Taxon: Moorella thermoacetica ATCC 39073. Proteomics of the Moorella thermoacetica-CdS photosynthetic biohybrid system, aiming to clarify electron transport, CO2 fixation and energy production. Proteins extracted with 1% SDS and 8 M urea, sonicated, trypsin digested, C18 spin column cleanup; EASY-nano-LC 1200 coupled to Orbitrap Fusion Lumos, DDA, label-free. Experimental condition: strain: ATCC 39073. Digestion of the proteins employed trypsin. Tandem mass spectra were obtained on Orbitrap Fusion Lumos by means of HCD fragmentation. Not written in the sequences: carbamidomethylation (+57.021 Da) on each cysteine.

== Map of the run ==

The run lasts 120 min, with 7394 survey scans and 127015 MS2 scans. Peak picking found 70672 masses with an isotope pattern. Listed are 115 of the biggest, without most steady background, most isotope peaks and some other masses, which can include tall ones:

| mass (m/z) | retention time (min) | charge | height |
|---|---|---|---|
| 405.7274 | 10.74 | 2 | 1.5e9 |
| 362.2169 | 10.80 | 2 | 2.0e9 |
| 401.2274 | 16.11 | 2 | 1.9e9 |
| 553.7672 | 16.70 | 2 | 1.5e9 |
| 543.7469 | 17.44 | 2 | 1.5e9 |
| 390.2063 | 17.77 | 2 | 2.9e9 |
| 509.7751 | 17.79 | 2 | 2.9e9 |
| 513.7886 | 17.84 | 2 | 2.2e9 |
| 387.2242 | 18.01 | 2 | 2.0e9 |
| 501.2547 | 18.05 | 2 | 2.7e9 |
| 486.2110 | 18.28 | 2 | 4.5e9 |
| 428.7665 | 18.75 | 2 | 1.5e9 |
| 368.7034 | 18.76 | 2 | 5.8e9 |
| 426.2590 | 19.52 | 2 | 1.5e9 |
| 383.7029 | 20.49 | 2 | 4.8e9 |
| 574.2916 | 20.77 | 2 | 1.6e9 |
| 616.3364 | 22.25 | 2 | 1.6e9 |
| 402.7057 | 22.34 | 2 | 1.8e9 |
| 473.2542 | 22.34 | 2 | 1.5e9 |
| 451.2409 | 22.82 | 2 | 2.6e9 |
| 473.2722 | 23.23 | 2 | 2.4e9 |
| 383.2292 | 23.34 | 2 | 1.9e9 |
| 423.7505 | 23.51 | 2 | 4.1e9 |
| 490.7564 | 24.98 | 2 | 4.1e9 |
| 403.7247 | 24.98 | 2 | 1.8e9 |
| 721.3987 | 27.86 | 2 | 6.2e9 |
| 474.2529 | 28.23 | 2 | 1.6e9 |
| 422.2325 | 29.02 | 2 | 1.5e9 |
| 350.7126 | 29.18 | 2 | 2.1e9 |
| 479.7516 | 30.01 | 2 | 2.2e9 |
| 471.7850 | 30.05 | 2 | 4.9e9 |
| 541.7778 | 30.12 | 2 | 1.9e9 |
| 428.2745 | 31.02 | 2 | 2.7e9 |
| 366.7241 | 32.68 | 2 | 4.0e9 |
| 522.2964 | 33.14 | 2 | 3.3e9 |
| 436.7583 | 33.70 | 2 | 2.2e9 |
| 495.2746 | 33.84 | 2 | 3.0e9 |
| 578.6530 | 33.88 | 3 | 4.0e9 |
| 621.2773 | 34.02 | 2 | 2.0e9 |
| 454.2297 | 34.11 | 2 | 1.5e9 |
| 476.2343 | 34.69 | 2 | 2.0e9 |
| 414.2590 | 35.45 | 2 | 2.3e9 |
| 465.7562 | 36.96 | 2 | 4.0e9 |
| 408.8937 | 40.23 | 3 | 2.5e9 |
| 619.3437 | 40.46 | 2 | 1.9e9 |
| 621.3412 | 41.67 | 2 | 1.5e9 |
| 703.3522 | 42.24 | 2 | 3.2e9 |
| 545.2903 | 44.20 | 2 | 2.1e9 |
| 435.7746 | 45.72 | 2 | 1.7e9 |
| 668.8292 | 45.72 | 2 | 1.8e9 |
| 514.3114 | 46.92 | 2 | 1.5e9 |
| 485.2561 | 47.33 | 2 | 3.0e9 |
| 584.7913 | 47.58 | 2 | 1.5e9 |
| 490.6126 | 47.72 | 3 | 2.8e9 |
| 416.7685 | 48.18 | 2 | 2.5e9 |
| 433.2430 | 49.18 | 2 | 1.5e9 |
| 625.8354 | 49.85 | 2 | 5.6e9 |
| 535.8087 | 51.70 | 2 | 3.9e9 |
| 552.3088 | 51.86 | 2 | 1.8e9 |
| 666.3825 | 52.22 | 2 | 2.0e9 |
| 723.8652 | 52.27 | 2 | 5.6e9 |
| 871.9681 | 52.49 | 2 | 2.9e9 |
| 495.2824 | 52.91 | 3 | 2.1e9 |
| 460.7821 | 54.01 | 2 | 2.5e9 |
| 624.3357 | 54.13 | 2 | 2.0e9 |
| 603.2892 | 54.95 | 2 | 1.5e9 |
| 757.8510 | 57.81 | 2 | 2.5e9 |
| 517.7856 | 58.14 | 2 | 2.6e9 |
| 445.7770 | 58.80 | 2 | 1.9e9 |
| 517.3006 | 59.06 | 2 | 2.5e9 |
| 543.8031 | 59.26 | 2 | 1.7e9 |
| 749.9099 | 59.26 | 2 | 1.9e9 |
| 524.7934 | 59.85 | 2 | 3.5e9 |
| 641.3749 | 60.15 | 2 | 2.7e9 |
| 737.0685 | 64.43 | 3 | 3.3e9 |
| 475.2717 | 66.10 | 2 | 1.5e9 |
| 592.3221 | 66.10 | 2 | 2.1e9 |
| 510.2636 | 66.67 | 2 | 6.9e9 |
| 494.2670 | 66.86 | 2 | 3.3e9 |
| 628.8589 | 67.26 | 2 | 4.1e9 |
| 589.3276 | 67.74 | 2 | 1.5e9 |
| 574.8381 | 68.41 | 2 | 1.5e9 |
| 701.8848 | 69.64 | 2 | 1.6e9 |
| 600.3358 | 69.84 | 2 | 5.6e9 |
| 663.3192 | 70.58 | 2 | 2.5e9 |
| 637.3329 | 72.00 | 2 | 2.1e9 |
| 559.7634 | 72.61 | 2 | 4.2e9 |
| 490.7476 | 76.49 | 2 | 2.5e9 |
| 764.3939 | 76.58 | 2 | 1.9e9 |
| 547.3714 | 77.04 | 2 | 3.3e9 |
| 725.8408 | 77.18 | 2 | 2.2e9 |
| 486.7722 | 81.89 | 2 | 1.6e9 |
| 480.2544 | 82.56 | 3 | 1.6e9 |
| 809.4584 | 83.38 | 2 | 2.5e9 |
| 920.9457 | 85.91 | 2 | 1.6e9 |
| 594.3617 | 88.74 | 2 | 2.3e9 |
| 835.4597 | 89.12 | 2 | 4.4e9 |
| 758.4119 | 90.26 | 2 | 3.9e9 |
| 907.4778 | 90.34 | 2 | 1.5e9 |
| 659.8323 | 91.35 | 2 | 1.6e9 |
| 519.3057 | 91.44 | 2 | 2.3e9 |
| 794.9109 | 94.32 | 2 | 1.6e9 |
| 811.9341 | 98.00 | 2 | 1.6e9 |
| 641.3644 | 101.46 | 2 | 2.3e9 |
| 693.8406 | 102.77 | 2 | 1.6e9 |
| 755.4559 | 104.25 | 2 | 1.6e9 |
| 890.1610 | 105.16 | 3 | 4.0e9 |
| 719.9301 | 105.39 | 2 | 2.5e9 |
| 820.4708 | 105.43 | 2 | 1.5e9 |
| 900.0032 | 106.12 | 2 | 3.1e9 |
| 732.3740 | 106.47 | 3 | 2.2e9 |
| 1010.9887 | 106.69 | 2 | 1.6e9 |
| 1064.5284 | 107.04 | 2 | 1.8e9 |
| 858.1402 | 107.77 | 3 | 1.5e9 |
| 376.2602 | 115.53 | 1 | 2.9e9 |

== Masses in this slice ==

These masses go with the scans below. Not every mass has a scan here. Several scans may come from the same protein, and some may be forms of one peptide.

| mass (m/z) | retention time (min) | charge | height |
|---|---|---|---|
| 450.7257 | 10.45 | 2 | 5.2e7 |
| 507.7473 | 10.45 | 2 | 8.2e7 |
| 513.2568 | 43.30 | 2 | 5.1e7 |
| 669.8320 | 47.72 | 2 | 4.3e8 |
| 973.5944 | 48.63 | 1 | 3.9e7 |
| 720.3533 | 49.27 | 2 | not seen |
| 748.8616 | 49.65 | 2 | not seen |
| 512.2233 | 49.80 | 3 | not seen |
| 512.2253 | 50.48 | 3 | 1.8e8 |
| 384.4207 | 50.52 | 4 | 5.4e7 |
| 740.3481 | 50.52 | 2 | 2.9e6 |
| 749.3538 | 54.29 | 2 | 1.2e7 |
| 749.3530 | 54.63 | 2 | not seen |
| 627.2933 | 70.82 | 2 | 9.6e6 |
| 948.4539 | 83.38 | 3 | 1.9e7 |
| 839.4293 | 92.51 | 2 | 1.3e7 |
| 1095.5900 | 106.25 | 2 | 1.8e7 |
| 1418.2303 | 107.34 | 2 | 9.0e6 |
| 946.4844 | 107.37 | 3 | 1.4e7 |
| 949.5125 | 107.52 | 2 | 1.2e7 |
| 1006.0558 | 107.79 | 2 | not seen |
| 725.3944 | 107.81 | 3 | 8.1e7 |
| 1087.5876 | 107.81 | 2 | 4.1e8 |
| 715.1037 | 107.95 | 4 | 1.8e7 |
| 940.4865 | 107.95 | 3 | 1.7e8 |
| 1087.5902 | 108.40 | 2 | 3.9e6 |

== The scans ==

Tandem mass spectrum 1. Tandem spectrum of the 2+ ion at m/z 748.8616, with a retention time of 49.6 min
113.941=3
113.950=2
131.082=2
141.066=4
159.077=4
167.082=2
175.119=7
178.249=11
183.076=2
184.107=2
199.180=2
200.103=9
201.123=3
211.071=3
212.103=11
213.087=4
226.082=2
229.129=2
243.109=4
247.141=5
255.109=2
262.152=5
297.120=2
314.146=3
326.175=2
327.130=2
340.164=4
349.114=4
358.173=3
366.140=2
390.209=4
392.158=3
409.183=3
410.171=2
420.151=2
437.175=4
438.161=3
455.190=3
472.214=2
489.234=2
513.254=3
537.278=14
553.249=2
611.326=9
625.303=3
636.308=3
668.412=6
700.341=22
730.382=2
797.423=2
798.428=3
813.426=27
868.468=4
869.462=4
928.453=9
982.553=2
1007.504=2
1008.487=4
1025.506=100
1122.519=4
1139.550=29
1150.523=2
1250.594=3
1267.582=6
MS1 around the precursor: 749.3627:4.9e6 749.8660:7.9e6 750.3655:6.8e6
Putative IDs: {"GTAQNPDIYFQSR": "99%"}
From: Pyruvate:ferredoxin oxidoreductase (Moth_0064, Q2RMD6)
Labelled peaks:
175.119 y_1
262.152 y_2
390.209 y_3
537.278 y_4
700.341 y_5
813.426 y_6
928.453 y_7
1025.506 y_8
513.254 y_8²⁺
1139.550 y_9
159.077 b_2
358.173 b_4
472.214 b_5
1007.504 y_8-H2O
1008.487 y_8-NH3
1122.519 y_9-NH3
1250.594 y_10-NH3
625.303 y_10-H2O²⁺
141.066 b_2-H2O
212.103 b_3-H2O
340.164 b_4-H2O
455.190 b_5-NH3
131.082 a_2
200.103 int. AQ
213.087 int. PD
243.109 int. QN
314.146 int. AQN
327.130 int. NPD
489.234 int. PDIY

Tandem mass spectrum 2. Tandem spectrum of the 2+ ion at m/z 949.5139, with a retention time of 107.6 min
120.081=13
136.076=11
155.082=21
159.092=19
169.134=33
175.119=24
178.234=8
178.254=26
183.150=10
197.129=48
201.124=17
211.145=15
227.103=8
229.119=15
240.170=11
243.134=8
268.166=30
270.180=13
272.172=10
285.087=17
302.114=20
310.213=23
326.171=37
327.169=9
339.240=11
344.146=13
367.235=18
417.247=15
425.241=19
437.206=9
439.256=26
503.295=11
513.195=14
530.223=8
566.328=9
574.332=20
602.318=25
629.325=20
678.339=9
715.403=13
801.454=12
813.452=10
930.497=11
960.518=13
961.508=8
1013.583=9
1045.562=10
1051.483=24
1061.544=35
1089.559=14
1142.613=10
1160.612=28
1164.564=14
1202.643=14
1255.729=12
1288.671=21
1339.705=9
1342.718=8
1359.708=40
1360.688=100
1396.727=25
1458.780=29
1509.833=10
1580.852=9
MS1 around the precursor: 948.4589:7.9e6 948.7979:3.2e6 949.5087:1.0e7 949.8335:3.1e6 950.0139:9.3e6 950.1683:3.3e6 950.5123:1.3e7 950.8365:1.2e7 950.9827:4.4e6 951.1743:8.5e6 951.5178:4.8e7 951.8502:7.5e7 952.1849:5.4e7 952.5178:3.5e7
Putative IDs: {"ATPGIVAQVMEQVAGLTGR": "99%"}
From: Pyruvate:ferredoxin oxidoreductase (Moth_0064, Q2RMD6)
Labelled peaks:
175.119 y_1
503.295 y_5
574.332 y_6
801.454 y_8
930.497 y_9
1061.544 y_10
1160.612 y_11
1288.671 y_12
1359.708 y_13
1458.780 y_14
327.169 b_4
155.082 b_2-H2O
268.166 int. PGI
270.180 int. GIV
367.235 int. PGIV
566.328 int. PGIVAQ

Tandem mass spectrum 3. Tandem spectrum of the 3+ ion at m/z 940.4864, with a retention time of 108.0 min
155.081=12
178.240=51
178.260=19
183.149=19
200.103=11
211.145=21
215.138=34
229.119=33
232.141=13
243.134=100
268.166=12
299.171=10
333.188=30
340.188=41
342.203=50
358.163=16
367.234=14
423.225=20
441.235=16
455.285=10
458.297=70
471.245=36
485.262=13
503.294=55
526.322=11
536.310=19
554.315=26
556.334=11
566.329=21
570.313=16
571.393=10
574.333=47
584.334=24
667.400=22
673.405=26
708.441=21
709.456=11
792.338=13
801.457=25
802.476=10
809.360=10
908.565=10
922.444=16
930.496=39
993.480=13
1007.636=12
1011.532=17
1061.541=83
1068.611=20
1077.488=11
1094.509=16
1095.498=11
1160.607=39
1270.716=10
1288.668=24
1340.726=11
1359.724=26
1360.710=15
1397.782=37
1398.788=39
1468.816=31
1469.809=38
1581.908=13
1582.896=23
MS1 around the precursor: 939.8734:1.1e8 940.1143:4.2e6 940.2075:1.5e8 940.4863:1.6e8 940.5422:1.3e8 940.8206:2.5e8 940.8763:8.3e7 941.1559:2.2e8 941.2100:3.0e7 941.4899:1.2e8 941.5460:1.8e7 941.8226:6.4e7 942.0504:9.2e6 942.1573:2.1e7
Relative to scan 2, this peptide measures about 921.42 Da heavier. Recurring here: that scan's y_5, y_6, y_8, y_9, y_10, y_11, y_12 and y_13.
Putative IDs: {"EAANPYYLATPGIVAQVMEQVAGLTGR": "99%"}
From: Pyruvate:ferredoxin oxidoreductase (Moth_0064, Q2RMD6)
Labelled peaks:
232.141 y_2
333.188 y_3
503.294 y_5
574.333 y_6
673.405 y_7
801.457 y_8
930.496 y_9
1061.541 y_10
1160.607 y_11
1288.668 y_12
1359.724 y_13
809.360 b_7
922.444 b_8
993.480 b_9
1094.509 b_10
1077.488 b_10-NH3
268.166 int. PGI
299.171 int. VAQ
367.234 int. PGIV
566.329 int. PGIVAQ
Looks chimeric with: LEVELVPLETLLAGADFVTVHLPLTK [z=3] - b_2 243.134, b_3 342.203, y_4 458.297, b_4 471.245, b_5 584.334, y_6 708.441, y_13 1397.782, y_14 1468.816, y_15 1581.908

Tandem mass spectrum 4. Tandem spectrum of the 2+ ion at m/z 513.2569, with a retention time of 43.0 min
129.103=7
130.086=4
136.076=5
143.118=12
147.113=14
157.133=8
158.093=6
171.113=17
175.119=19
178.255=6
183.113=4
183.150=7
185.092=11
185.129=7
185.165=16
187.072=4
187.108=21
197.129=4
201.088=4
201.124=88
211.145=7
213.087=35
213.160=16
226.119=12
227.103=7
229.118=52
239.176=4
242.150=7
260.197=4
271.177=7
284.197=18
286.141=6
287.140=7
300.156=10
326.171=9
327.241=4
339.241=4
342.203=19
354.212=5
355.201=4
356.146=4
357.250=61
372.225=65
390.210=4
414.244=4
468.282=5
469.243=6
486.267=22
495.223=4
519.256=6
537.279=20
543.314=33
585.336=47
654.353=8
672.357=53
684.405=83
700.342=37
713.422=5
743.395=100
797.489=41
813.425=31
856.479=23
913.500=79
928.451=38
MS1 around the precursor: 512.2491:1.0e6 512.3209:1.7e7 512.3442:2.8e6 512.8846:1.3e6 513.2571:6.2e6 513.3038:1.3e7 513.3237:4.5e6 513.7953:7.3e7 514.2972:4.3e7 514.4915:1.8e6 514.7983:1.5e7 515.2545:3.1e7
Relative to scan 1, this peptide measures about 471.21 Da lighter. Shared peaks include that scan's y_1, y_3, y_4, y_5, y_6 and y_7.
Putative IDs: {"PDIYFQSR": "99%"}
From: Pyruvate:ferredoxin oxidoreductase (Moth_0064, Q2RMD6)
Labelled peaks:
175.119 y_1
390.210 y_3
537.279 y_4
700.342 y_5
813.425 y_6
928.451 y_7
213.087 b_2
326.171 b_3
158.093 y_1-NH3
185.092 a_2
136.076 imm(Y)

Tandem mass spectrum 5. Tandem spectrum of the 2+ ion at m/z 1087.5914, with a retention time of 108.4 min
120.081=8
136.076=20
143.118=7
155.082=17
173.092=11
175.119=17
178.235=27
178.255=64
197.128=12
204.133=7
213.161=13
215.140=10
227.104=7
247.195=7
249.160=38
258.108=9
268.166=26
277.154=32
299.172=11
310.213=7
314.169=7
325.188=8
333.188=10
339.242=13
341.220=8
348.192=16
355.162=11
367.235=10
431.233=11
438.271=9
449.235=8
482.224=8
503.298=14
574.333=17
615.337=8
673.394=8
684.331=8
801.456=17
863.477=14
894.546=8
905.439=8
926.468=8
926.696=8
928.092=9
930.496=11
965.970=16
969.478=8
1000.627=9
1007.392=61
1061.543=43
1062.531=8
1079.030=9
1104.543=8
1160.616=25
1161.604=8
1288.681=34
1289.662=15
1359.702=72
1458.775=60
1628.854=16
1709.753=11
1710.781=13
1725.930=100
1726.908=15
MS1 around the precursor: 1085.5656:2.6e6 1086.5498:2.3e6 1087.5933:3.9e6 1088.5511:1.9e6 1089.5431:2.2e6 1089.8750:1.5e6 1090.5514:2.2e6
Against scan 2, this peptide measures about 276.15 Da heavier. Shared peaks include scan 2's y_6, y_8, y_9, y_10, y_11, y_12, y_13 and y_14.
Putative IDs: {"YLATPGIVAQVMEQVAGLTGR": "99%"}
From: Pyruvate:ferredoxin oxidoreductase (Moth_0064, Q2RMD6)
Labelled peaks:
175.119 y_1
333.188 y_3
503.298 y_5
574.333 y_6
673.394 y_7
801.456 y_8
930.496 y_9
1061.543 y_10
1160.616 y_11
1288.681 y_12
1359.702 y_13
1458.775 y_14
1628.854 y_16
1725.930 y_17
863.477 y_17²⁺
277.154 b_2
348.192 b_3
449.235 b_4
431.233 b_4-H2O
249.160 a_2
155.082 int. PG
173.092 int. AT
197.128 int. LT-H2O
213.161 int. IV
215.140 int. LT
258.108 int. EQ
268.166 int. PGI
299.172 int. VAQ
341.220 int. GIVA
367.235 int. PGIV
438.271 int. PGIVA
136.076 imm(Y)

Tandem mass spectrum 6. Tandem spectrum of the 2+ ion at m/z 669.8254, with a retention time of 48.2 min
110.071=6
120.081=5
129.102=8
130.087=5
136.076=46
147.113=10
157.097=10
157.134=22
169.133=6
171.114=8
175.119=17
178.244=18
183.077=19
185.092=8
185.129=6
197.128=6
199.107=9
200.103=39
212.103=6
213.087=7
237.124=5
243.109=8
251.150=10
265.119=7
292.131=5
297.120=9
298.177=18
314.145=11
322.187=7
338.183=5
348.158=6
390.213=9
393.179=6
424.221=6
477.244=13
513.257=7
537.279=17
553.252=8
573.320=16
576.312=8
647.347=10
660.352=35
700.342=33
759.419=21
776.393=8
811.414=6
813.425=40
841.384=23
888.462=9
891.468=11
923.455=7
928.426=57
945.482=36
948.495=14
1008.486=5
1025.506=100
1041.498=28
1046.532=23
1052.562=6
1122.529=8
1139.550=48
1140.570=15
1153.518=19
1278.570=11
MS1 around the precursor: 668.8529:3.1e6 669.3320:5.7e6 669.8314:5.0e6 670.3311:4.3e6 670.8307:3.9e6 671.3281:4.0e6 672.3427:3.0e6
Against scan 1, this peptide measures about 158.07 Da lighter. The peaks in common include that scan's y_1, y_3, y_4, y_5, y_6, y_8, y_8²⁺ and y_9. Moved by the same mass: that scan's b_4 to 200.103 (b_2 here), b_5 to 314.145 (b_3 here).
Putative IDs: {"AQNPDIYFQSR": "99%"}
From: Pyruvate:ferredoxin oxidoreductase (Moth_0064, Q2RMD6)
Labelled peaks:
175.119 y_1
390.213 y_3
537.279 y_4
700.342 y_5
813.425 y_6
1025.506 y_8
513.257 y_8²⁺
1139.550 y_9
200.103 b_2
314.145 b_3
1008.486 y_8-NH3
1122.529 y_9-NH3
183.077 b_2-NH3
297.120 b_3-NH3
185.092 int. PD-CO
212.103 int. NP
213.087 int. PD
243.109 int. QN
424.221 int. IYF
120.081 imm(F)
136.076 imm(Y)

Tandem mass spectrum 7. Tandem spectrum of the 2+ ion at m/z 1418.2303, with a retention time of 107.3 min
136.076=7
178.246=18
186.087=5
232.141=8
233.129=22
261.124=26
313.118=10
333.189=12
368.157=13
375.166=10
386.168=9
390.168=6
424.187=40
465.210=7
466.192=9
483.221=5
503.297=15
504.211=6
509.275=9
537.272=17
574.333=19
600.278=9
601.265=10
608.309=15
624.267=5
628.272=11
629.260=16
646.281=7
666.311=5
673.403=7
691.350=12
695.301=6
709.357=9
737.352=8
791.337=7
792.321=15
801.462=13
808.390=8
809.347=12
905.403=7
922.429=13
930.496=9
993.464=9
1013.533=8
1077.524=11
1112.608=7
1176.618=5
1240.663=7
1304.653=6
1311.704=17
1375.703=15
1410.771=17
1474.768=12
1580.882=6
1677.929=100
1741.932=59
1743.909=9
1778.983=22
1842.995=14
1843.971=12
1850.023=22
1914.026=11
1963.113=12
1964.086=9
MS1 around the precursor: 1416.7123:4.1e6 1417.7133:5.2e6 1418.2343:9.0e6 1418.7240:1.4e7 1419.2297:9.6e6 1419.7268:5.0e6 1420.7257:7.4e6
Compared with scan 3, this peptide measures about 16.01 Da heavier. The peaks in common include that scan's b_9, y_2, y_3, y_5, y_6, y_7, y_8 and y_9. Shifted by that mass: scan 3's y_11 to 1176.618, y_12 to 1304.653, y_13 to 1375.703.
Putative IDs: {"EAANPYYLATPGIVAQVM[+15.9949]EQVAGLTGR": "90%"}
From: Pyruvate:ferredoxin oxidoreductase (Moth_0064, Q2RMD6)
Labelled peaks:
232.141 y_2
333.189 y_3
503.297 y_5
574.333 y_6
673.403 y_7
801.462 y_8
930.496 y_9
1077.524 y_10
1176.618 y_11
1304.653 y_12
1375.703 y_13
1474.768 y_14
1741.932 y_17
1842.995 y_18
1914.026 y_19
386.168 b_4
483.221 b_5
646.281 b_6
809.347 b_7
922.429 b_8
993.464 b_9
1112.608 y_11-CH4SO
1240.663 y_12-CH4SO
1311.704 y_13-CH4SO
1410.771 y_14-CH4SO
1580.882 y_16-CH4SO
1677.929 y_17-CH4SO
1778.983 y_18-CH4SO
1850.023 y_19-CH4SO
1963.113 y_20-CH4SO
368.157 b_4-H2O
465.210 b_5-H2O
466.192 b_5-NH3
628.272 b_6-H2O
629.260 b_6-NH3
791.337 b_7-H2O
792.321 b_7-NH3
905.403 b_8-NH3
186.087 int. AN
233.129 int. PY-CO
261.124 int. PY
375.166 int. NPY
424.187 int. PYY
504.211 int. QVM[+15.9949]E
537.272 int. PYYL
608.309 int. PYYLA
709.357 int. PYYLAT
136.076 imm(Y)

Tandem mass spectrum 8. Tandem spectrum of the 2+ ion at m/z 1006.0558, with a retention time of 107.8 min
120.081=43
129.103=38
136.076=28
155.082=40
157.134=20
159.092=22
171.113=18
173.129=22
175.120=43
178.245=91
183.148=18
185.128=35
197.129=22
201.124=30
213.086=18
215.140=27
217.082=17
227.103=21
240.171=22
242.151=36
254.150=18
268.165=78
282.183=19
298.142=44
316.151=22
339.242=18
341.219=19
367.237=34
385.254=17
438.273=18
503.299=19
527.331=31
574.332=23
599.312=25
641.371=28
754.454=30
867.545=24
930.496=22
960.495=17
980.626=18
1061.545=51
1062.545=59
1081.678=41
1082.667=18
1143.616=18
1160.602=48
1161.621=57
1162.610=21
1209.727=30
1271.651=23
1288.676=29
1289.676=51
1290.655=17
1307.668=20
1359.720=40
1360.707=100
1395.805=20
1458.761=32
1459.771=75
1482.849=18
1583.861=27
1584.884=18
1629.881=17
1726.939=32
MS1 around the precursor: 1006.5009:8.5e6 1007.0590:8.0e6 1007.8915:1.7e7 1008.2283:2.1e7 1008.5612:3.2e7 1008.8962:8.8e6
Relative to scan 2, this peptide measures about 113.08 Da heavier. Recurring here: scan 2's y_5, y_6, y_9, y_10, y_11, y_12, y_13 and y_14.
Putative IDs: {"LATPGIVAQVMEQVAGLTGR": "99%"}
From: Pyruvate:ferredoxin oxidoreductase (Moth_0064, Q2RMD6)
Labelled peaks:
175.120 y_1
503.299 y_5
574.332 y_6
930.496 y_9
1061.545 y_10
1160.602 y_11
1288.676 y_12
1359.720 y_13
1458.761 y_14
185.128 b_2
1271.651 y_12-NH3
268.165 b_3-H2O
157.134 a_2
242.151 int. AGL
341.219 int. GIVA
367.237 int. PGIV
438.273 int. PGIVA
1062.545 y_10 13C

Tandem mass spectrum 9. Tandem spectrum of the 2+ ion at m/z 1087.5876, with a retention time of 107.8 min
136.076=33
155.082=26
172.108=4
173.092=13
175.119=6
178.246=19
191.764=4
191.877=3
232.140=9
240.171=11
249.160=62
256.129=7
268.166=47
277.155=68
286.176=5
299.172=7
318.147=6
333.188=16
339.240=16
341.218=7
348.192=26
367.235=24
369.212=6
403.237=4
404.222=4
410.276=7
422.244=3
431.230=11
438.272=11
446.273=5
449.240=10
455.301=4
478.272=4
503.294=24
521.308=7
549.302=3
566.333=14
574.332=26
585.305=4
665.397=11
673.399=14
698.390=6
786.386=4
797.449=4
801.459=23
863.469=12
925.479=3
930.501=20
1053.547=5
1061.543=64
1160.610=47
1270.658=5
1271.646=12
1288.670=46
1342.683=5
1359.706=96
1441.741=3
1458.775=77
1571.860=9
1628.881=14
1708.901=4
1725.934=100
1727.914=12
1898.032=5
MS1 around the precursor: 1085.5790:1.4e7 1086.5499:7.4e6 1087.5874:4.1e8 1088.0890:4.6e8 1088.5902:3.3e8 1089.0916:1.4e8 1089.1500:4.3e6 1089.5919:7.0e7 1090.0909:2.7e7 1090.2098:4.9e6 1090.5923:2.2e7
Same precursor as scan 5. Shared peaks include scan 5's y_10, y_11, y_12, y_13, y_14, y_16, y_17 and y_17²⁺.
Putative IDs: {"YLATPGIVAQVMEQVAGLTGR": "99%"}
From: Pyruvate:ferredoxin oxidoreductase (Moth_0064, Q2RMD6)
Labelled peaks:
175.119 y_1
232.140 y_2
333.188 y_3
446.273 y_4
503.294 y_5
574.332 y_6
673.399 y_7
801.459 y_8
930.501 y_9
1061.543 y_10
1160.610 y_11
1288.670 y_12
1359.706 y_13
1458.775 y_14
1571.860 y_15
1628.881 y_16
1725.934 y_17
863.469 y_17²⁺
1898.032 y_19
277.155 b_2
348.192 b_3
449.240 b_4
1270.658 y_12-H2O
1271.646 y_12-NH3
1342.683 y_13-NH3
1441.741 y_14-NH3
1708.901 y_17-NH3
431.230 b_4-H2O
585.305 b_6-H2O
698.390 b_7-H2O
797.449 b_8-H2O
249.160 a_2
155.082 int. PG
173.092 int. AT
256.129 int. TPG
268.166 int. PGI
286.176 int. LAT
299.172 int. VAQ
341.218 int. GIVA
367.235 int. PGIV
369.212 int. TPGI
438.272 int. PGIVA
566.333 int. PGIVAQ
136.076 imm(Y)

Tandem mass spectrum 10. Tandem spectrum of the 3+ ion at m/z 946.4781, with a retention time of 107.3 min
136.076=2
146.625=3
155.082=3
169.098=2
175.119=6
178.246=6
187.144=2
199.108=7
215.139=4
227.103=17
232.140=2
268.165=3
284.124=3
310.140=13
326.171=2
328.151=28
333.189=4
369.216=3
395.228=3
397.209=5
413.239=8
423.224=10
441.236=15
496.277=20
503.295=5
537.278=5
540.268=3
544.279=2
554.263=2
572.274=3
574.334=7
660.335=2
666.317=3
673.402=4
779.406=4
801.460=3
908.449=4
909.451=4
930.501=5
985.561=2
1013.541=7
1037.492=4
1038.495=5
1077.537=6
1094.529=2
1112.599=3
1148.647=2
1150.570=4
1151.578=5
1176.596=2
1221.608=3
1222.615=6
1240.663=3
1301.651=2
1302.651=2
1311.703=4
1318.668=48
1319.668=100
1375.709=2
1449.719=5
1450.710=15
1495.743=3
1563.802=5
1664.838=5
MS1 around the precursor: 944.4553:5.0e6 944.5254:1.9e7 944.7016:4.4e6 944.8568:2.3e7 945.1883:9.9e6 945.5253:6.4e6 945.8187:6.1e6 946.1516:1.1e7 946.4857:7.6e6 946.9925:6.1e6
Putative IDs: {"EAAN[+0.9840]PYYLATPGIVAQVM[+15.9949]EQVAGLTGR via the M+1 peak": "65%", "EAANPYYLATPGIVAQVM[+15.9949]EQVAGLTGR via the M+2 peak": "20%", "EAANPYYLATPGIVAQ[+0.9840]VM[+15.9949]EQVAGLTGR via the M+1 peak": "5%"}
Deamidation and a 13C precursor both add about 1 Da.
From: Pyruvate:ferredoxin oxidoreductase (Moth_0064, Q2RMD6)
Labelled peaks, assuming the first:
175.119 y_1
232.140 y_2
333.189 y_3
503.295 y_5
574.334 y_6
673.402 y_7
801.460 y_8
930.501 y_9
1077.537 y_10
1176.596 y_11
1375.709 y_13
1318.668 y_25²⁺
1013.541 y_10-CH4SO
1240.663 y_12-CH4SO
1311.703 y_13-CH4SO
268.165 int. PGI
284.124 int. AN[+0.9840]P
369.216 int. TPGI
136.076 imm(Y)

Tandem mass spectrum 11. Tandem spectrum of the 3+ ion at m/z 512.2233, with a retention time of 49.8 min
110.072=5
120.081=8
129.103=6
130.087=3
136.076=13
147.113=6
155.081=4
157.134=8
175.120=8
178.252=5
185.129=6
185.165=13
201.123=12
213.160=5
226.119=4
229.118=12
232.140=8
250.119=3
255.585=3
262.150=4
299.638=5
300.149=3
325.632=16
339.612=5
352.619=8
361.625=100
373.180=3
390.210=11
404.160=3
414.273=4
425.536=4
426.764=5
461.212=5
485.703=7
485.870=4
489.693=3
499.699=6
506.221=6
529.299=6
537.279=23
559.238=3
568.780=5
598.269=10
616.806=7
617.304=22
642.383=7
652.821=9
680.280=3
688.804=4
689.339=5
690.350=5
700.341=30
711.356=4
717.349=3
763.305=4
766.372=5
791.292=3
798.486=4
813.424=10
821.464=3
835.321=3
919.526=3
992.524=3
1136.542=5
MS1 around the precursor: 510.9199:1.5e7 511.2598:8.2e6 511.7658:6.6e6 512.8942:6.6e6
Relative to scan 1, this peptide measures about 37.94 Da heavier. Shared peaks include scan 1's y_1, y_2, y_3, y_4, y_5 and y_6.
Putative IDs: {"GTAQNPDIYFQSR with a calcium ion in place of two protons (+37.947 Da); the site is not settled": "90%"}
From: Pyruvate:ferredoxin oxidoreductase (Moth_0064, Q2RMD6)
Labelled peaks:
175.120 y_1
262.150 y_2
390.210 y_3
537.279 y_4
700.341 y_5
813.424 y_6
688.804 y_11²⁺
835.321 b_8
373.180 y_3-NH3
680.280 y_11-NH3²⁺
506.221 parent-H2O³⁺
120.081 imm(F)
136.076 imm(Y)

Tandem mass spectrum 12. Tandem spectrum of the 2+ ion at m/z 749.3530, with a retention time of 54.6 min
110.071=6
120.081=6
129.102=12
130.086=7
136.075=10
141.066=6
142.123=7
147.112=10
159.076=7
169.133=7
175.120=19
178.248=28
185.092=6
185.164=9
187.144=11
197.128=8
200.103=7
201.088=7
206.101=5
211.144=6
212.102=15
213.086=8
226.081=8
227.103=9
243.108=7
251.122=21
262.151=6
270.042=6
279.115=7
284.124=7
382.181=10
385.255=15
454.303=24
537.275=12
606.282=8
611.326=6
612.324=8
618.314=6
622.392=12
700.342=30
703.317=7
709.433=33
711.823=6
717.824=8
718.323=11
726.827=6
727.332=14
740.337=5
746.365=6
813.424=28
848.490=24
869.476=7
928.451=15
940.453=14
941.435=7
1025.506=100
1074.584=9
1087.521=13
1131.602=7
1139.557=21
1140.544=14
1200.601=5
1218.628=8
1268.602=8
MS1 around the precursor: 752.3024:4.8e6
Compared with scan 1, this peptide measures about 0.98 Da heavier. Recurring here: that scan's b_2, y_1, y_2, y_4, y_5, y_6, y_7 and y_8. Shifted by that mass: that scan's y_9 to 1140.544.
Putative IDs: {"GTAQN[+0.9840]PDIYFQSR": "70%", "GTAQ[+0.9840]NPDIYFQSR": "25%"}
Too few site-determining ions to place the modification firmly.
From: Pyruvate:ferredoxin oxidoreductase (Moth_0064, Q2RMD6)
Labelled peaks, assuming the first:
175.120 y_1
262.151 y_2
537.275 y_4
700.342 y_5
813.424 y_6
928.451 y_7
1025.506 y_8
1140.544 y_9
1268.602 y_10
159.076 b_2
141.066 b_2-H2O
212.102 b_3-H2O
740.337 parent-H2O²⁺
120.081 imm(F)
136.075 imm(Y)

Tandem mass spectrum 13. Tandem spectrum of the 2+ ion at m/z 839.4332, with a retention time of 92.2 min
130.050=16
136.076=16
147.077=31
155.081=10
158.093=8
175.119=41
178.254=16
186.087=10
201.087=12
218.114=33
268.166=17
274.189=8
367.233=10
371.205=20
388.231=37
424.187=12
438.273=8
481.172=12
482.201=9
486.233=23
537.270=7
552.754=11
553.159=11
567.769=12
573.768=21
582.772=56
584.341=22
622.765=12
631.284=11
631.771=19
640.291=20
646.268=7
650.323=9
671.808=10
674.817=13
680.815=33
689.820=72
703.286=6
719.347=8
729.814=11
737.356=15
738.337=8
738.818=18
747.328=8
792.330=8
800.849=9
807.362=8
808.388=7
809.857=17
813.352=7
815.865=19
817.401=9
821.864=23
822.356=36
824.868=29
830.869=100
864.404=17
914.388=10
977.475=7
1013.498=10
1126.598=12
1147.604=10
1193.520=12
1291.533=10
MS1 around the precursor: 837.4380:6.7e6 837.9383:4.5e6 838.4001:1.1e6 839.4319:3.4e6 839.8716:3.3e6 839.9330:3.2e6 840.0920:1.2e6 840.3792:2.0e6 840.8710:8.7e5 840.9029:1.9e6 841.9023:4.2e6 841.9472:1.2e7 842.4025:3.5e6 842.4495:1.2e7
Putative IDs: {"EAANPYYLATPGIVAQ": "35%"}
From: Pyruvate:ferredoxin oxidoreductase (Moth_0064, Q2RMD6), if the peptide is right
Labelled peaks:
147.077 y_1
218.114 y_2
584.341 y_6
201.087 b_2
130.050 y_1-NH3
792.330 b_7-NH3
136.076 imm(Y)

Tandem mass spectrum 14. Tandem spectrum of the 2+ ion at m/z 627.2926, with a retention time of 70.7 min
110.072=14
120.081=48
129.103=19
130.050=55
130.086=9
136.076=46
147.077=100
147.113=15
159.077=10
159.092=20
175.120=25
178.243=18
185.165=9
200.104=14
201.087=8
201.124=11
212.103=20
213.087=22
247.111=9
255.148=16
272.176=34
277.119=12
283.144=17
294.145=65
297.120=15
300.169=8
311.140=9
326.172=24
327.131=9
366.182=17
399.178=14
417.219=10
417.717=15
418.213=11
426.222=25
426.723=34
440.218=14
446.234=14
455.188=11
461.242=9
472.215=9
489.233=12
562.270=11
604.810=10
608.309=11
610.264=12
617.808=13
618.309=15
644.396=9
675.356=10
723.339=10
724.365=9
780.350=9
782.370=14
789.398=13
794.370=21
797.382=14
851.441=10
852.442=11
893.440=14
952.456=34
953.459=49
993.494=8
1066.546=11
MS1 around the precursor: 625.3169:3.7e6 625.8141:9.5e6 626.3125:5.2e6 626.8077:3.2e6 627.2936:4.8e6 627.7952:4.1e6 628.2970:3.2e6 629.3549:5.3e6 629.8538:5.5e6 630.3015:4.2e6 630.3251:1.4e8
Against scan 1, this peptide measures about 243.14 Da lighter. Recurring here: that scan's b_2 and b_5. Shifted by that mass: scan 1's y_4 to 294.145 (y_2 here), y_8 to 782.370 (y_6 here).
Putative IDs: {"GTAQNPDIYFQ": "99%"}
From: Pyruvate:ferredoxin oxidoreductase (Moth_0064, Q2RMD6)
Labelled peaks:
147.077 y_1
294.145 y_2
782.370 y_6
159.077 b_2
472.215 b_5
797.382 b_8
130.050 y_1-NH3
277.119 y_2-NH3
212.103 b_3-H2O
455.188 b_5-NH3
780.350 b_8-NH3
326.172 int. PDI
327.131 int. NPD
440.218 int. NPDI
489.233 int. PDIY
120.081 imm(F)
136.076 imm(Y)

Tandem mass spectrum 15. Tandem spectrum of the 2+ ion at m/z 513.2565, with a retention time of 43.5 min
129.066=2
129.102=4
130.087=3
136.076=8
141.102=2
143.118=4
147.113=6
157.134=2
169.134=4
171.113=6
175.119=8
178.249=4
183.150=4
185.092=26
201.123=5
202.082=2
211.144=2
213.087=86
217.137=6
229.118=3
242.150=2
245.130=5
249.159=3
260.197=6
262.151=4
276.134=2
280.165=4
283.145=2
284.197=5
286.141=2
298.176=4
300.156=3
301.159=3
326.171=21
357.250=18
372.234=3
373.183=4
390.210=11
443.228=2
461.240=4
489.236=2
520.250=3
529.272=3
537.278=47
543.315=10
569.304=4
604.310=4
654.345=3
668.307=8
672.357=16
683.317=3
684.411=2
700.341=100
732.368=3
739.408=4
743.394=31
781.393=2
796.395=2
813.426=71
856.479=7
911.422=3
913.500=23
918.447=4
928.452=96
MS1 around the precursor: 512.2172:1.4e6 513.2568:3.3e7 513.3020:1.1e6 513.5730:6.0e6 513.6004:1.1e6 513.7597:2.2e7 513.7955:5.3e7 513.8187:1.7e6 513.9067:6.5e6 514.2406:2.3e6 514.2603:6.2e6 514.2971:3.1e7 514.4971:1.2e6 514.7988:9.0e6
Same precursor as scan 4 and at about the same time. Shared peaks include scan 4's b_2, b_3, y_1, y_3, y_4, y_5, y_6 and y_7.
Putative IDs: {"PDIYFQSR": "99%"}
From: Pyruvate:ferredoxin oxidoreductase (Moth_0064, Q2RMD6)
Labelled peaks:
175.119 y_1
262.151 y_2
390.210 y_3
537.278 y_4
700.341 y_5
813.426 y_6
928.452 y_7
213.087 b_2
326.171 b_3
489.236 b_4
373.183 y_3-NH3
520.250 y_4-NH3
683.317 y_5-NH3
796.395 y_6-NH3
911.422 y_7-NH3
185.092 a_2
298.176 a_3
461.240 a_4
201.123 int. DI-CO
229.118 int. DI
276.134 int. FQ
136.076 imm(Y)

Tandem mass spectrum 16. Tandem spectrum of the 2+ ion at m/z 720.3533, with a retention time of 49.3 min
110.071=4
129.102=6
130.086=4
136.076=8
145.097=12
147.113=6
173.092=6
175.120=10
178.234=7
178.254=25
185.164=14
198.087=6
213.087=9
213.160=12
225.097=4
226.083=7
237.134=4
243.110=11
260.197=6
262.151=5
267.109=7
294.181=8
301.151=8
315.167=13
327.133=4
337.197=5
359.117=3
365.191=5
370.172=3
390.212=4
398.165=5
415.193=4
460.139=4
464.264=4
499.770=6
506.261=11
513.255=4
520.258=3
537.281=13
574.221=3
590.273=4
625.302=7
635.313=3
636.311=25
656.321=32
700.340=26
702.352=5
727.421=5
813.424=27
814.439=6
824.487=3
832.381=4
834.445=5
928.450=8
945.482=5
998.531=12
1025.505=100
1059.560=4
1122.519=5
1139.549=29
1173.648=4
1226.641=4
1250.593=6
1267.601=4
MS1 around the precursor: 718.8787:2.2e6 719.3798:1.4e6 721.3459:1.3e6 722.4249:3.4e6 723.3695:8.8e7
Compared with scan 1, this peptide measures about 57.02 Da lighter. The peaks in common include that scan's y_3, y_4, y_5, y_6, y_7, y_8, y_8²⁺ and y_9. Moved by the same mass: that scan's b_4 to 301.151 (b_3 here), b_5 to 415.193 (b_4 here).
Putative IDs: {"TAQNPDIYFQSR": "99%"}
From: Pyruvate:ferredoxin oxidoreductase (Moth_0064, Q2RMD6)
Labelled peaks:
175.120 y_1
262.151 y_2
390.212 y_3
537.281 y_4
700.340 y_5
813.424 y_6
928.450 y_7
1025.505 y_8
513.255 y_8²⁺
1139.549 y_9
1267.601 y_10
173.092 b_2
301.151 b_3
415.193 b_4
520.258 y_4-NH3
1122.519 y_9-NH3
1250.593 y_10-NH3
625.302 y_10-H2O²⁺
398.165 b_4-NH3
145.097 a_2
213.087 int. PD
243.110 int. QN
136.076 imm(Y)

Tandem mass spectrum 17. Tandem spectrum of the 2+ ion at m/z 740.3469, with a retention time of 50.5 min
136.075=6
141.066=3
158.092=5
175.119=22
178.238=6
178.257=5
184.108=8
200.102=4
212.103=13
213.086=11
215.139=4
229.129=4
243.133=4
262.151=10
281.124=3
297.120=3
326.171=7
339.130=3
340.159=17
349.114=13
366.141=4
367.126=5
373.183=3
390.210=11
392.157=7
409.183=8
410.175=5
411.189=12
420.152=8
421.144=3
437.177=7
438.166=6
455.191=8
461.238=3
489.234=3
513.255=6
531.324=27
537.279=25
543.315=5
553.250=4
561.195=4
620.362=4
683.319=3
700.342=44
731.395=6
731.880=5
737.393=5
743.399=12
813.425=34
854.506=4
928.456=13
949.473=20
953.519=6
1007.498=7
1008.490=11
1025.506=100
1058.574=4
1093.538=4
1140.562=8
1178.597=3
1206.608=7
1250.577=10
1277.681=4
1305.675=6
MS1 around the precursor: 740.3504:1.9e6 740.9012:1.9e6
Compared with scan 1, this peptide measures about 17.03 Da lighter. Recurring here: scan 1's y_2, y_3, y_4, y_5, y_6, y_7, y_8 and y_8²⁺. Shifted by that mass: that scan's b_5 to 455.191.
Putative IDs: {"GTAQN[-17.0265]PDIYFQSR": "65%", "GTAQ[-17.0265]NPDIYFQSR": "10%"}
Too few site-determining ions to place the modification firmly.
From: Pyruvate:ferredoxin oxidoreductase (Moth_0064, Q2RMD6), if the peptide is right
Labelled peaks, assuming the first:
175.119 y_1
262.151 y_2
390.210 y_3
537.279 y_4
700.342 y_5
813.425 y_6
928.456 y_7
1025.506 y_8
513.255 y_8²⁺
1250.577 y_10
455.191 b_5
158.092 y_1-NH3
373.183 y_3-NH3
683.319 y_5-NH3
1007.498 y_8-H2O
553.250 y_9-NH3²⁺
141.066 b_2-H2O
212.103 b_3-H2O
340.159 b_4-H2O
437.177 b_5-H2O
438.166 b_5-NH3
200.102 int. AQ
213.086 int. PD
297.120 int. AQN[-17.0265]
326.171 int. PDI
489.234 int. PDIY
136.075 imm(Y)

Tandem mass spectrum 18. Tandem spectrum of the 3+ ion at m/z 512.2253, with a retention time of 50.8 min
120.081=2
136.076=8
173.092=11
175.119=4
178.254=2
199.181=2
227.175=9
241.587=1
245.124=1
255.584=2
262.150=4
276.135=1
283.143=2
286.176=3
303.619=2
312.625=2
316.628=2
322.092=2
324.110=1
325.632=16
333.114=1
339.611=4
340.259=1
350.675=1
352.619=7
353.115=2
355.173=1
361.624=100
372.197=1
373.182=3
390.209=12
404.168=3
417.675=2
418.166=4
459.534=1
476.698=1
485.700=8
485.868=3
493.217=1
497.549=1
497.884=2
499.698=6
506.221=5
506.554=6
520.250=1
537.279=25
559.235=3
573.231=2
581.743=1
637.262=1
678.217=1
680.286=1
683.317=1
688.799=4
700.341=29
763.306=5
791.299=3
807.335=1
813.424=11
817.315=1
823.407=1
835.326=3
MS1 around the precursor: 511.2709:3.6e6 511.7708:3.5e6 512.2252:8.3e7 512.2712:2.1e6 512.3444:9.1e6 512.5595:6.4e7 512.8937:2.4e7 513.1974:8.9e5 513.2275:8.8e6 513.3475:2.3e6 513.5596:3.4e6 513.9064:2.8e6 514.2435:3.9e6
Same precursor as scan 11. Recurring here: scan 11's b_8, y_1, y_2, y_3, y_4, y_5, y_6 and y_11²⁺.
Putative IDs: {"GTAQNPDIYFQSR with a calcium ion in place of two protons (+37.947 Da); the site is not settled": "90%"}
From: Pyruvate:ferredoxin oxidoreductase (Moth_0064, Q2RMD6)
Labelled peaks:
175.119 y_1
262.150 y_2
390.209 y_3
537.279 y_4
700.341 y_5
350.675 y_5²⁺
813.424 y_6
688.799 y_11²⁺
459.534 y_11³⁺
493.217 y_12³⁺
835.326 b_8
245.124 y_2-NH3
372.197 y_3-H2O
373.182 y_3-NH3
520.250 y_4-NH3
683.317 y_5-NH3
680.286 y_11-NH3²⁺
817.315 b_8-H2O
807.335 a_8
506.221 parent-H2O³⁺
506.554 parent-NH3³⁺
120.081 imm(F)
136.076 imm(Y)

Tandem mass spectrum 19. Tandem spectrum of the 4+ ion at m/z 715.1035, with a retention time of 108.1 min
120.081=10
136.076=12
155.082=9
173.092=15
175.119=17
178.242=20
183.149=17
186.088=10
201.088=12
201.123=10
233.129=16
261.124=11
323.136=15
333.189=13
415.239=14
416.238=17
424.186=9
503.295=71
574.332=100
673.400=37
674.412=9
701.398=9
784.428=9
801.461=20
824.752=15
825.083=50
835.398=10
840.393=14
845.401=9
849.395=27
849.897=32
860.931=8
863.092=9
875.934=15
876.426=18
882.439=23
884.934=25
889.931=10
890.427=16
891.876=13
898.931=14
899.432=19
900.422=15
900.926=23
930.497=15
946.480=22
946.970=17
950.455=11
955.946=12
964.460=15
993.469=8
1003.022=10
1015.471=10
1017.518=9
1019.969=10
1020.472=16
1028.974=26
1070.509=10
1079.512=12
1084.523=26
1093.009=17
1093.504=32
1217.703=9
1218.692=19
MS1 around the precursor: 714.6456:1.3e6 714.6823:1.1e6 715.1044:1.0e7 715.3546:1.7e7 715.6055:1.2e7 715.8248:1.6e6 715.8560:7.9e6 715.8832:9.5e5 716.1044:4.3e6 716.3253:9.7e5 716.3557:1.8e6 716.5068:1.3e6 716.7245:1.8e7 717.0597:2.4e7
Putative IDs: {"EAANPYYLATPGIVAQVMEQVAGLTGR with a calcium ion in place of two protons (+37.947 Da); the site is not settled": "40%"}
From: Pyruvate:ferredoxin oxidoreductase (Moth_0064, Q2RMD6), if the peptide is right
Labelled peaks:
175.119 y_1
333.189 y_3
503.295 y_5
574.332 y_6
673.400 y_7
801.461 y_8
882.439 y_17²⁺
201.088 b_2
993.469 b_9
784.428 y_8-NH3
173.092 a_2
424.186 int. PYY
136.076 imm(Y)

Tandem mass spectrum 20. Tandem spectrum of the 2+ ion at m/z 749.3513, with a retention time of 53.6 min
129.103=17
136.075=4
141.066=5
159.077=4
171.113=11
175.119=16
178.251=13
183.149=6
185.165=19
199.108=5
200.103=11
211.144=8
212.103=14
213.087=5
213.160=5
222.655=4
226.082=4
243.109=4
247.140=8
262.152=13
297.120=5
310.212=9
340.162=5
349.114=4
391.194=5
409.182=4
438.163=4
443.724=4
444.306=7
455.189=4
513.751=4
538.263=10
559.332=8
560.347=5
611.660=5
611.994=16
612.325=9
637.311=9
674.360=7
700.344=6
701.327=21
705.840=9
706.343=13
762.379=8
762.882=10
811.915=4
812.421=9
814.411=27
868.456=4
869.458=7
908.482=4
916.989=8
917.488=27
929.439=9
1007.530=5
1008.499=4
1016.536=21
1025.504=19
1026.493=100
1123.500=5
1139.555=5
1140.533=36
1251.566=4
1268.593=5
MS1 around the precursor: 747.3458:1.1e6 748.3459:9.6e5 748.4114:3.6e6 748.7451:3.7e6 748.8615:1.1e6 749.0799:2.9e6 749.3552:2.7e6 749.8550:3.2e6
Relative to scan 1, this peptide measures about 0.98 Da heavier. Recurring here: that scan's b_2, y_1 and y_2. Shifted by that mass: scan 1's y_3 to 391.194, y_4 to 538.263, y_5 to 701.327, y_6 to 814.411, y_7 to 929.439.
Putative IDs: {"GTAQNPDIYFQ[+0.9840]SR": "99%"}
From: Pyruvate:ferredoxin oxidoreductase (Moth_0064, Q2RMD6)
Labelled peaks:
175.119 y_1
262.152 y_2
391.194 y_3
538.263 y_4
701.327 y_5
814.411 y_6
929.439 y_7
1026.493 y_8
513.751 y_8²⁺
1140.533 y_9
1268.593 y_10
159.077 b_2
1123.500 y_9-NH3
1251.566 y_10-NH3
141.066 b_2-H2O
212.103 b_3-H2O
340.162 b_4-H2O
455.189 b_5-NH3
200.103 int. AQ
213.087 int. PD
243.109 int. QN
136.075 imm(Y)

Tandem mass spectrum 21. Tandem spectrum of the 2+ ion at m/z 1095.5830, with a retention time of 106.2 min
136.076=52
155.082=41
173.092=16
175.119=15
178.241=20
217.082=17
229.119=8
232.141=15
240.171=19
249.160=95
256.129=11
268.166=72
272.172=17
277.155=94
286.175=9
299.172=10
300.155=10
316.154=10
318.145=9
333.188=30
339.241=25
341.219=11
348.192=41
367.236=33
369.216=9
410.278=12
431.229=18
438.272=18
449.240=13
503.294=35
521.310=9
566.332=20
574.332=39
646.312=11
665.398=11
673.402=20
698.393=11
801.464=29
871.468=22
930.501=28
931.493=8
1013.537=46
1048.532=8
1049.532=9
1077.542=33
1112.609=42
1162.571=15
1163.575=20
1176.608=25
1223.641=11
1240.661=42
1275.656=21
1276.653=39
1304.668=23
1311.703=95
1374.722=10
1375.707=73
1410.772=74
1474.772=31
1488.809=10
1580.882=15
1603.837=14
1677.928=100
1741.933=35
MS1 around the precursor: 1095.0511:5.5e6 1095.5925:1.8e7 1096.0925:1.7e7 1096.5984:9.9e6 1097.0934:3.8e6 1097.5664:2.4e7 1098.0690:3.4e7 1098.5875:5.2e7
Against scan 5, this peptide measures about 15.98 Da heavier. Shared peaks include scan 5's b_4, y_1, y_3, y_5, y_6, y_7, y_8 and y_9. Shifted by that mass: scan 5's y_10 to 1077.542, y_11 to 1176.608, y_12 to 1304.668, y_13 to 1375.707, y_14 to 1474.772.
Putative IDs: {"YLATPGIVAQVM[+15.9949]EQVAGLTGR": "99%"}
From: Pyruvate:ferredoxin oxidoreductase (Moth_0064, Q2RMD6)
Labelled peaks:
175.119 y_1
232.141 y_2
333.188 y_3
503.294 y_5
574.332 y_6
673.402 y_7
801.464 y_8
930.501 y_9
1077.542 y_10
1176.608 y_11
1304.668 y_12
1375.707 y_13
1474.772 y_14
1741.933 y_17
871.468 y_17²⁺
277.155 b_2
348.192 b_3
449.240 b_4
1013.537 y_10-CH4SO
1112.609 y_11-CH4SO
1240.661 y_12-CH4SO
1311.703 y_13-CH4SO
1410.772 y_14-CH4SO
1580.882 y_16-CH4SO
1677.928 y_17-CH4SO
431.229 b_4-H2O
698.393 b_7-H2O
249.160 a_2
155.082 int. PG
173.092 int. AT
256.129 int. TPG
268.166 int. PGI
286.175 int. LAT
299.172 int. VAQ
341.219 int. GIVA
367.236 int. PGIV
369.216 int. TPGI
438.272 int. PGIVA
566.332 int. PGIVAQ
136.076 imm(Y)

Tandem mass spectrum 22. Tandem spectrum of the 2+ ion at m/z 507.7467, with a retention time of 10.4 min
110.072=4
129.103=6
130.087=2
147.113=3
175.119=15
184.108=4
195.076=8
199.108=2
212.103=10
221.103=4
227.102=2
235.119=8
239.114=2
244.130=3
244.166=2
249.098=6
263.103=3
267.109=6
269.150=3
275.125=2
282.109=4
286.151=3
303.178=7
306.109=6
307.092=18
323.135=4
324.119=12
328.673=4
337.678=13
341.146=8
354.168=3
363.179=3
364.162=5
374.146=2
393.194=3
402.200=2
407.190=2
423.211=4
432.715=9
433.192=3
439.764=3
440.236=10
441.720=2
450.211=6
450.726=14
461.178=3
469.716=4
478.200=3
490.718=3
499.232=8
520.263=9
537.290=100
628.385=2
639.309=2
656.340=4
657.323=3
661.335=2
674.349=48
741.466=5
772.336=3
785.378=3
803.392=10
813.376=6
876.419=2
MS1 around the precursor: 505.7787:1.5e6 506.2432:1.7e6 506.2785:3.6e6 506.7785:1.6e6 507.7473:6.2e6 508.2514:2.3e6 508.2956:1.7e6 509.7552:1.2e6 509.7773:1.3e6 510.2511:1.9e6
Putative IDs: {"NPEHPHQR": "99%"}
From: Pyruvate:ferredoxin oxidoreductase (Moth_0064, Q2RMD6)
Labelled peaks:
175.119 y_1
303.178 y_2
440.236 y_3
537.290 y_4
269.150 y_4²⁺
674.349 y_5
337.678 y_5²⁺
803.392 y_6
402.200 y_6²⁺
450.726 y_7²⁺
212.103 b_2
341.146 b_3
478.200 b_4
286.151 y_2-NH3
423.211 y_3-NH3
520.263 y_4-NH3
657.323 y_5-NH3
785.378 y_6-H2O
393.194 y_6-H2O²⁺
441.720 y_7-H2O²⁺
195.076 b_2-NH3
323.135 b_3-H2O
324.119 b_3-NH3
461.178 b_4-NH3
184.108 a_2
450.211 a_4
499.232 parent-NH3²⁺
199.108 int. PE-CO
227.102 int. PE
235.119 int. HP
239.114 int. EH-CO
249.098 int. EH-H2O
267.109 int. EH
363.179 int. PHQ
364.162 int. PEH
110.072 imm(H)

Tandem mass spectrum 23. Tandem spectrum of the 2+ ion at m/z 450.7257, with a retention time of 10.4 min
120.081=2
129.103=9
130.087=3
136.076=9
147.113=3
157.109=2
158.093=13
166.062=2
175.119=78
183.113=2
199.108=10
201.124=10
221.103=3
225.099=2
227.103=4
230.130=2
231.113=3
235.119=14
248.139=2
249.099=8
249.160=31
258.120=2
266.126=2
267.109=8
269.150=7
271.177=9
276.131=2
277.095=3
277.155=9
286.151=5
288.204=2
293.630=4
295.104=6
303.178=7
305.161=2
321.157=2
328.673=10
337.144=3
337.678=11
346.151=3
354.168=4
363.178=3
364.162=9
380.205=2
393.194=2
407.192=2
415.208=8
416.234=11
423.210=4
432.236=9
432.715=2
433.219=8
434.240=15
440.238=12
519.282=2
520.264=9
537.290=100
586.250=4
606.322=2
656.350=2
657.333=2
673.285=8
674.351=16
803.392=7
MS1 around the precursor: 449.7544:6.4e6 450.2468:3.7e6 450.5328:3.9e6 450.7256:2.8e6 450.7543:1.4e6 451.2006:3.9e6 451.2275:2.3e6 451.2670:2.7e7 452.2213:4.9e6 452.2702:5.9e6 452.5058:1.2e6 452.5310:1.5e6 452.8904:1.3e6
Compared with scan 22, this peptide measures about 114.04 Da lighter. The two peak together, so the shorter may have broken off the longer in the ion source. The peaks in common include scan 22's y_1, y_2, y_3, y_4, y_4²⁺, y_5, y_5²⁺ and y_6. Moved by the same mass: that scan's b_3 to 227.103 (b_2 here), b_4 to 364.162 (b_3 here).
Putative IDs: {"PEHPHQR": "99%"}
From: Pyruvate:ferredoxin oxidoreductase (Moth_0064, Q2RMD6)
Labelled peaks:
175.119 y_1
303.178 y_2
440.238 y_3
537.290 y_4
269.150 y_4²⁺
674.351 y_5
337.678 y_5²⁺
803.392 y_6
227.103 b_2
364.162 b_3
231.113 b_4²⁺
157.109 y_1-H2O
158.093 y_1-NH3
286.151 y_2-NH3
423.210 y_3-NH3
519.282 y_4-H2O
520.264 y_4-NH3
393.194 y_6-H2O²⁺
346.151 b_3-H2O
199.108 a_2
235.119 int. HP
249.099 int. EH-H2O
266.126 int. HQ
267.109 int. EH
363.178 int. PHQ

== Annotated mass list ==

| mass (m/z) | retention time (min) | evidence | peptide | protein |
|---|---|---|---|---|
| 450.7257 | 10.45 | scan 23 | PEHPHQR | Moth_0064 |
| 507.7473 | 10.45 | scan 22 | NPEHPHQR | Moth_0064 |
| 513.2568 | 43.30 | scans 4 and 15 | PDIYFQSR | Moth_0064 |
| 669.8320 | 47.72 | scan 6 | AQNPDIYFQSR | Moth_0064 |
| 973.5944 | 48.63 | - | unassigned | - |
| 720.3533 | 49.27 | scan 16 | TAQNPDIYFQSR | Moth_0064 |
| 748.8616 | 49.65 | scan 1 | GTAQNPDIYFQSR | Moth_0064 |
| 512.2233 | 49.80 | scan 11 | GTAQNPDIYFQSR, carrying a calcium ion in place of two protons (+37.947 Da) at an undetermined site | Moth_0064 |
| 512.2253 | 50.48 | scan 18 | GTAQNPDIYFQSR with a calcium ion in place of two protons (+37.947 Da) (unlocalised) | Moth_0064 |
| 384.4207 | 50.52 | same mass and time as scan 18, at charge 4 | GTAQNPDIYFQSR with a calcium ion in place of two protons (+37.947 Da); the site is not settled | Moth_0064 |
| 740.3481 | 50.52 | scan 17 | GTAQN[-17.0265]PDIYFQSR (uncertain) | Moth_0064, if the peptide is right |
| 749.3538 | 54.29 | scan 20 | GTAQNPDIYFQ[+0.9840]SR | Moth_0064 |
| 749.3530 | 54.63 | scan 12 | GTAQN[+0.9840]PDIYFQSR (site uncertain) | Moth_0064 |
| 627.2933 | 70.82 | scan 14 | GTAQNPDIYFQ | Moth_0064 |
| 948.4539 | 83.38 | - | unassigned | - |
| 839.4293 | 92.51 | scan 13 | EAANPYYLATPGIVAQ (only a guess) | Moth_0064, if the peptide is right |
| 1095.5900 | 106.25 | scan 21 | YLATPGIVAQVM[+15.9949]EQVAGLTGR | Moth_0064 |
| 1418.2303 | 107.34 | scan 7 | EAANPYYLATPGIVAQVM[+15.9949]EQVAGLTGR | Moth_0064 |
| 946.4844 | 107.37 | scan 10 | EAAN[+0.9840]PYYLATPGIVAQVM[+15.9949]EQVAGLTGR via the M+1 peak (uncertain) | Moth_0064 |
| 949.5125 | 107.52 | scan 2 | ATPGIVAQVMEQVAGLTGR | Moth_0064 |
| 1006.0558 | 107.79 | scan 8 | LATPGIVAQVMEQVAGLTGR | Moth_0064 |
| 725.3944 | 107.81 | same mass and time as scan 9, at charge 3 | YLATPGIVAQVMEQVAGLTGR | Moth_0064 |
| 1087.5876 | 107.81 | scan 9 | YLATPGIVAQVMEQVAGLTGR | Moth_0064 |
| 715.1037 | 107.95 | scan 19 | EAANPYYLATPGIVAQVMEQVAGLTGR, carrying a calcium ion in place of two protons (+37.947 Da) at an undetermined site (only a guess) | Moth_0064, if the peptide is right |
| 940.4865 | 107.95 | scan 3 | EAANPYYLATPGIVAQVMEQVAGLTGR | Moth_0064 |
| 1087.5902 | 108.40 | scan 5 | YLATPGIVAQVMEQVAGLTGR | Moth_0064 |

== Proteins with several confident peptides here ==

- Scans 1, 2, 3, 4, 5, 6, 7, 8, 9, 10, 11, 12, 14, 15, 16, 18, 20, 21, 22 and 23: 11 peptides of Pyruvate:ferredoxin oxidoreductase (Moth_0064, Q2RMD6). These scans cover residues 207-254 of its 1171 residues. Scans 13, 17 and 19 may belong here too.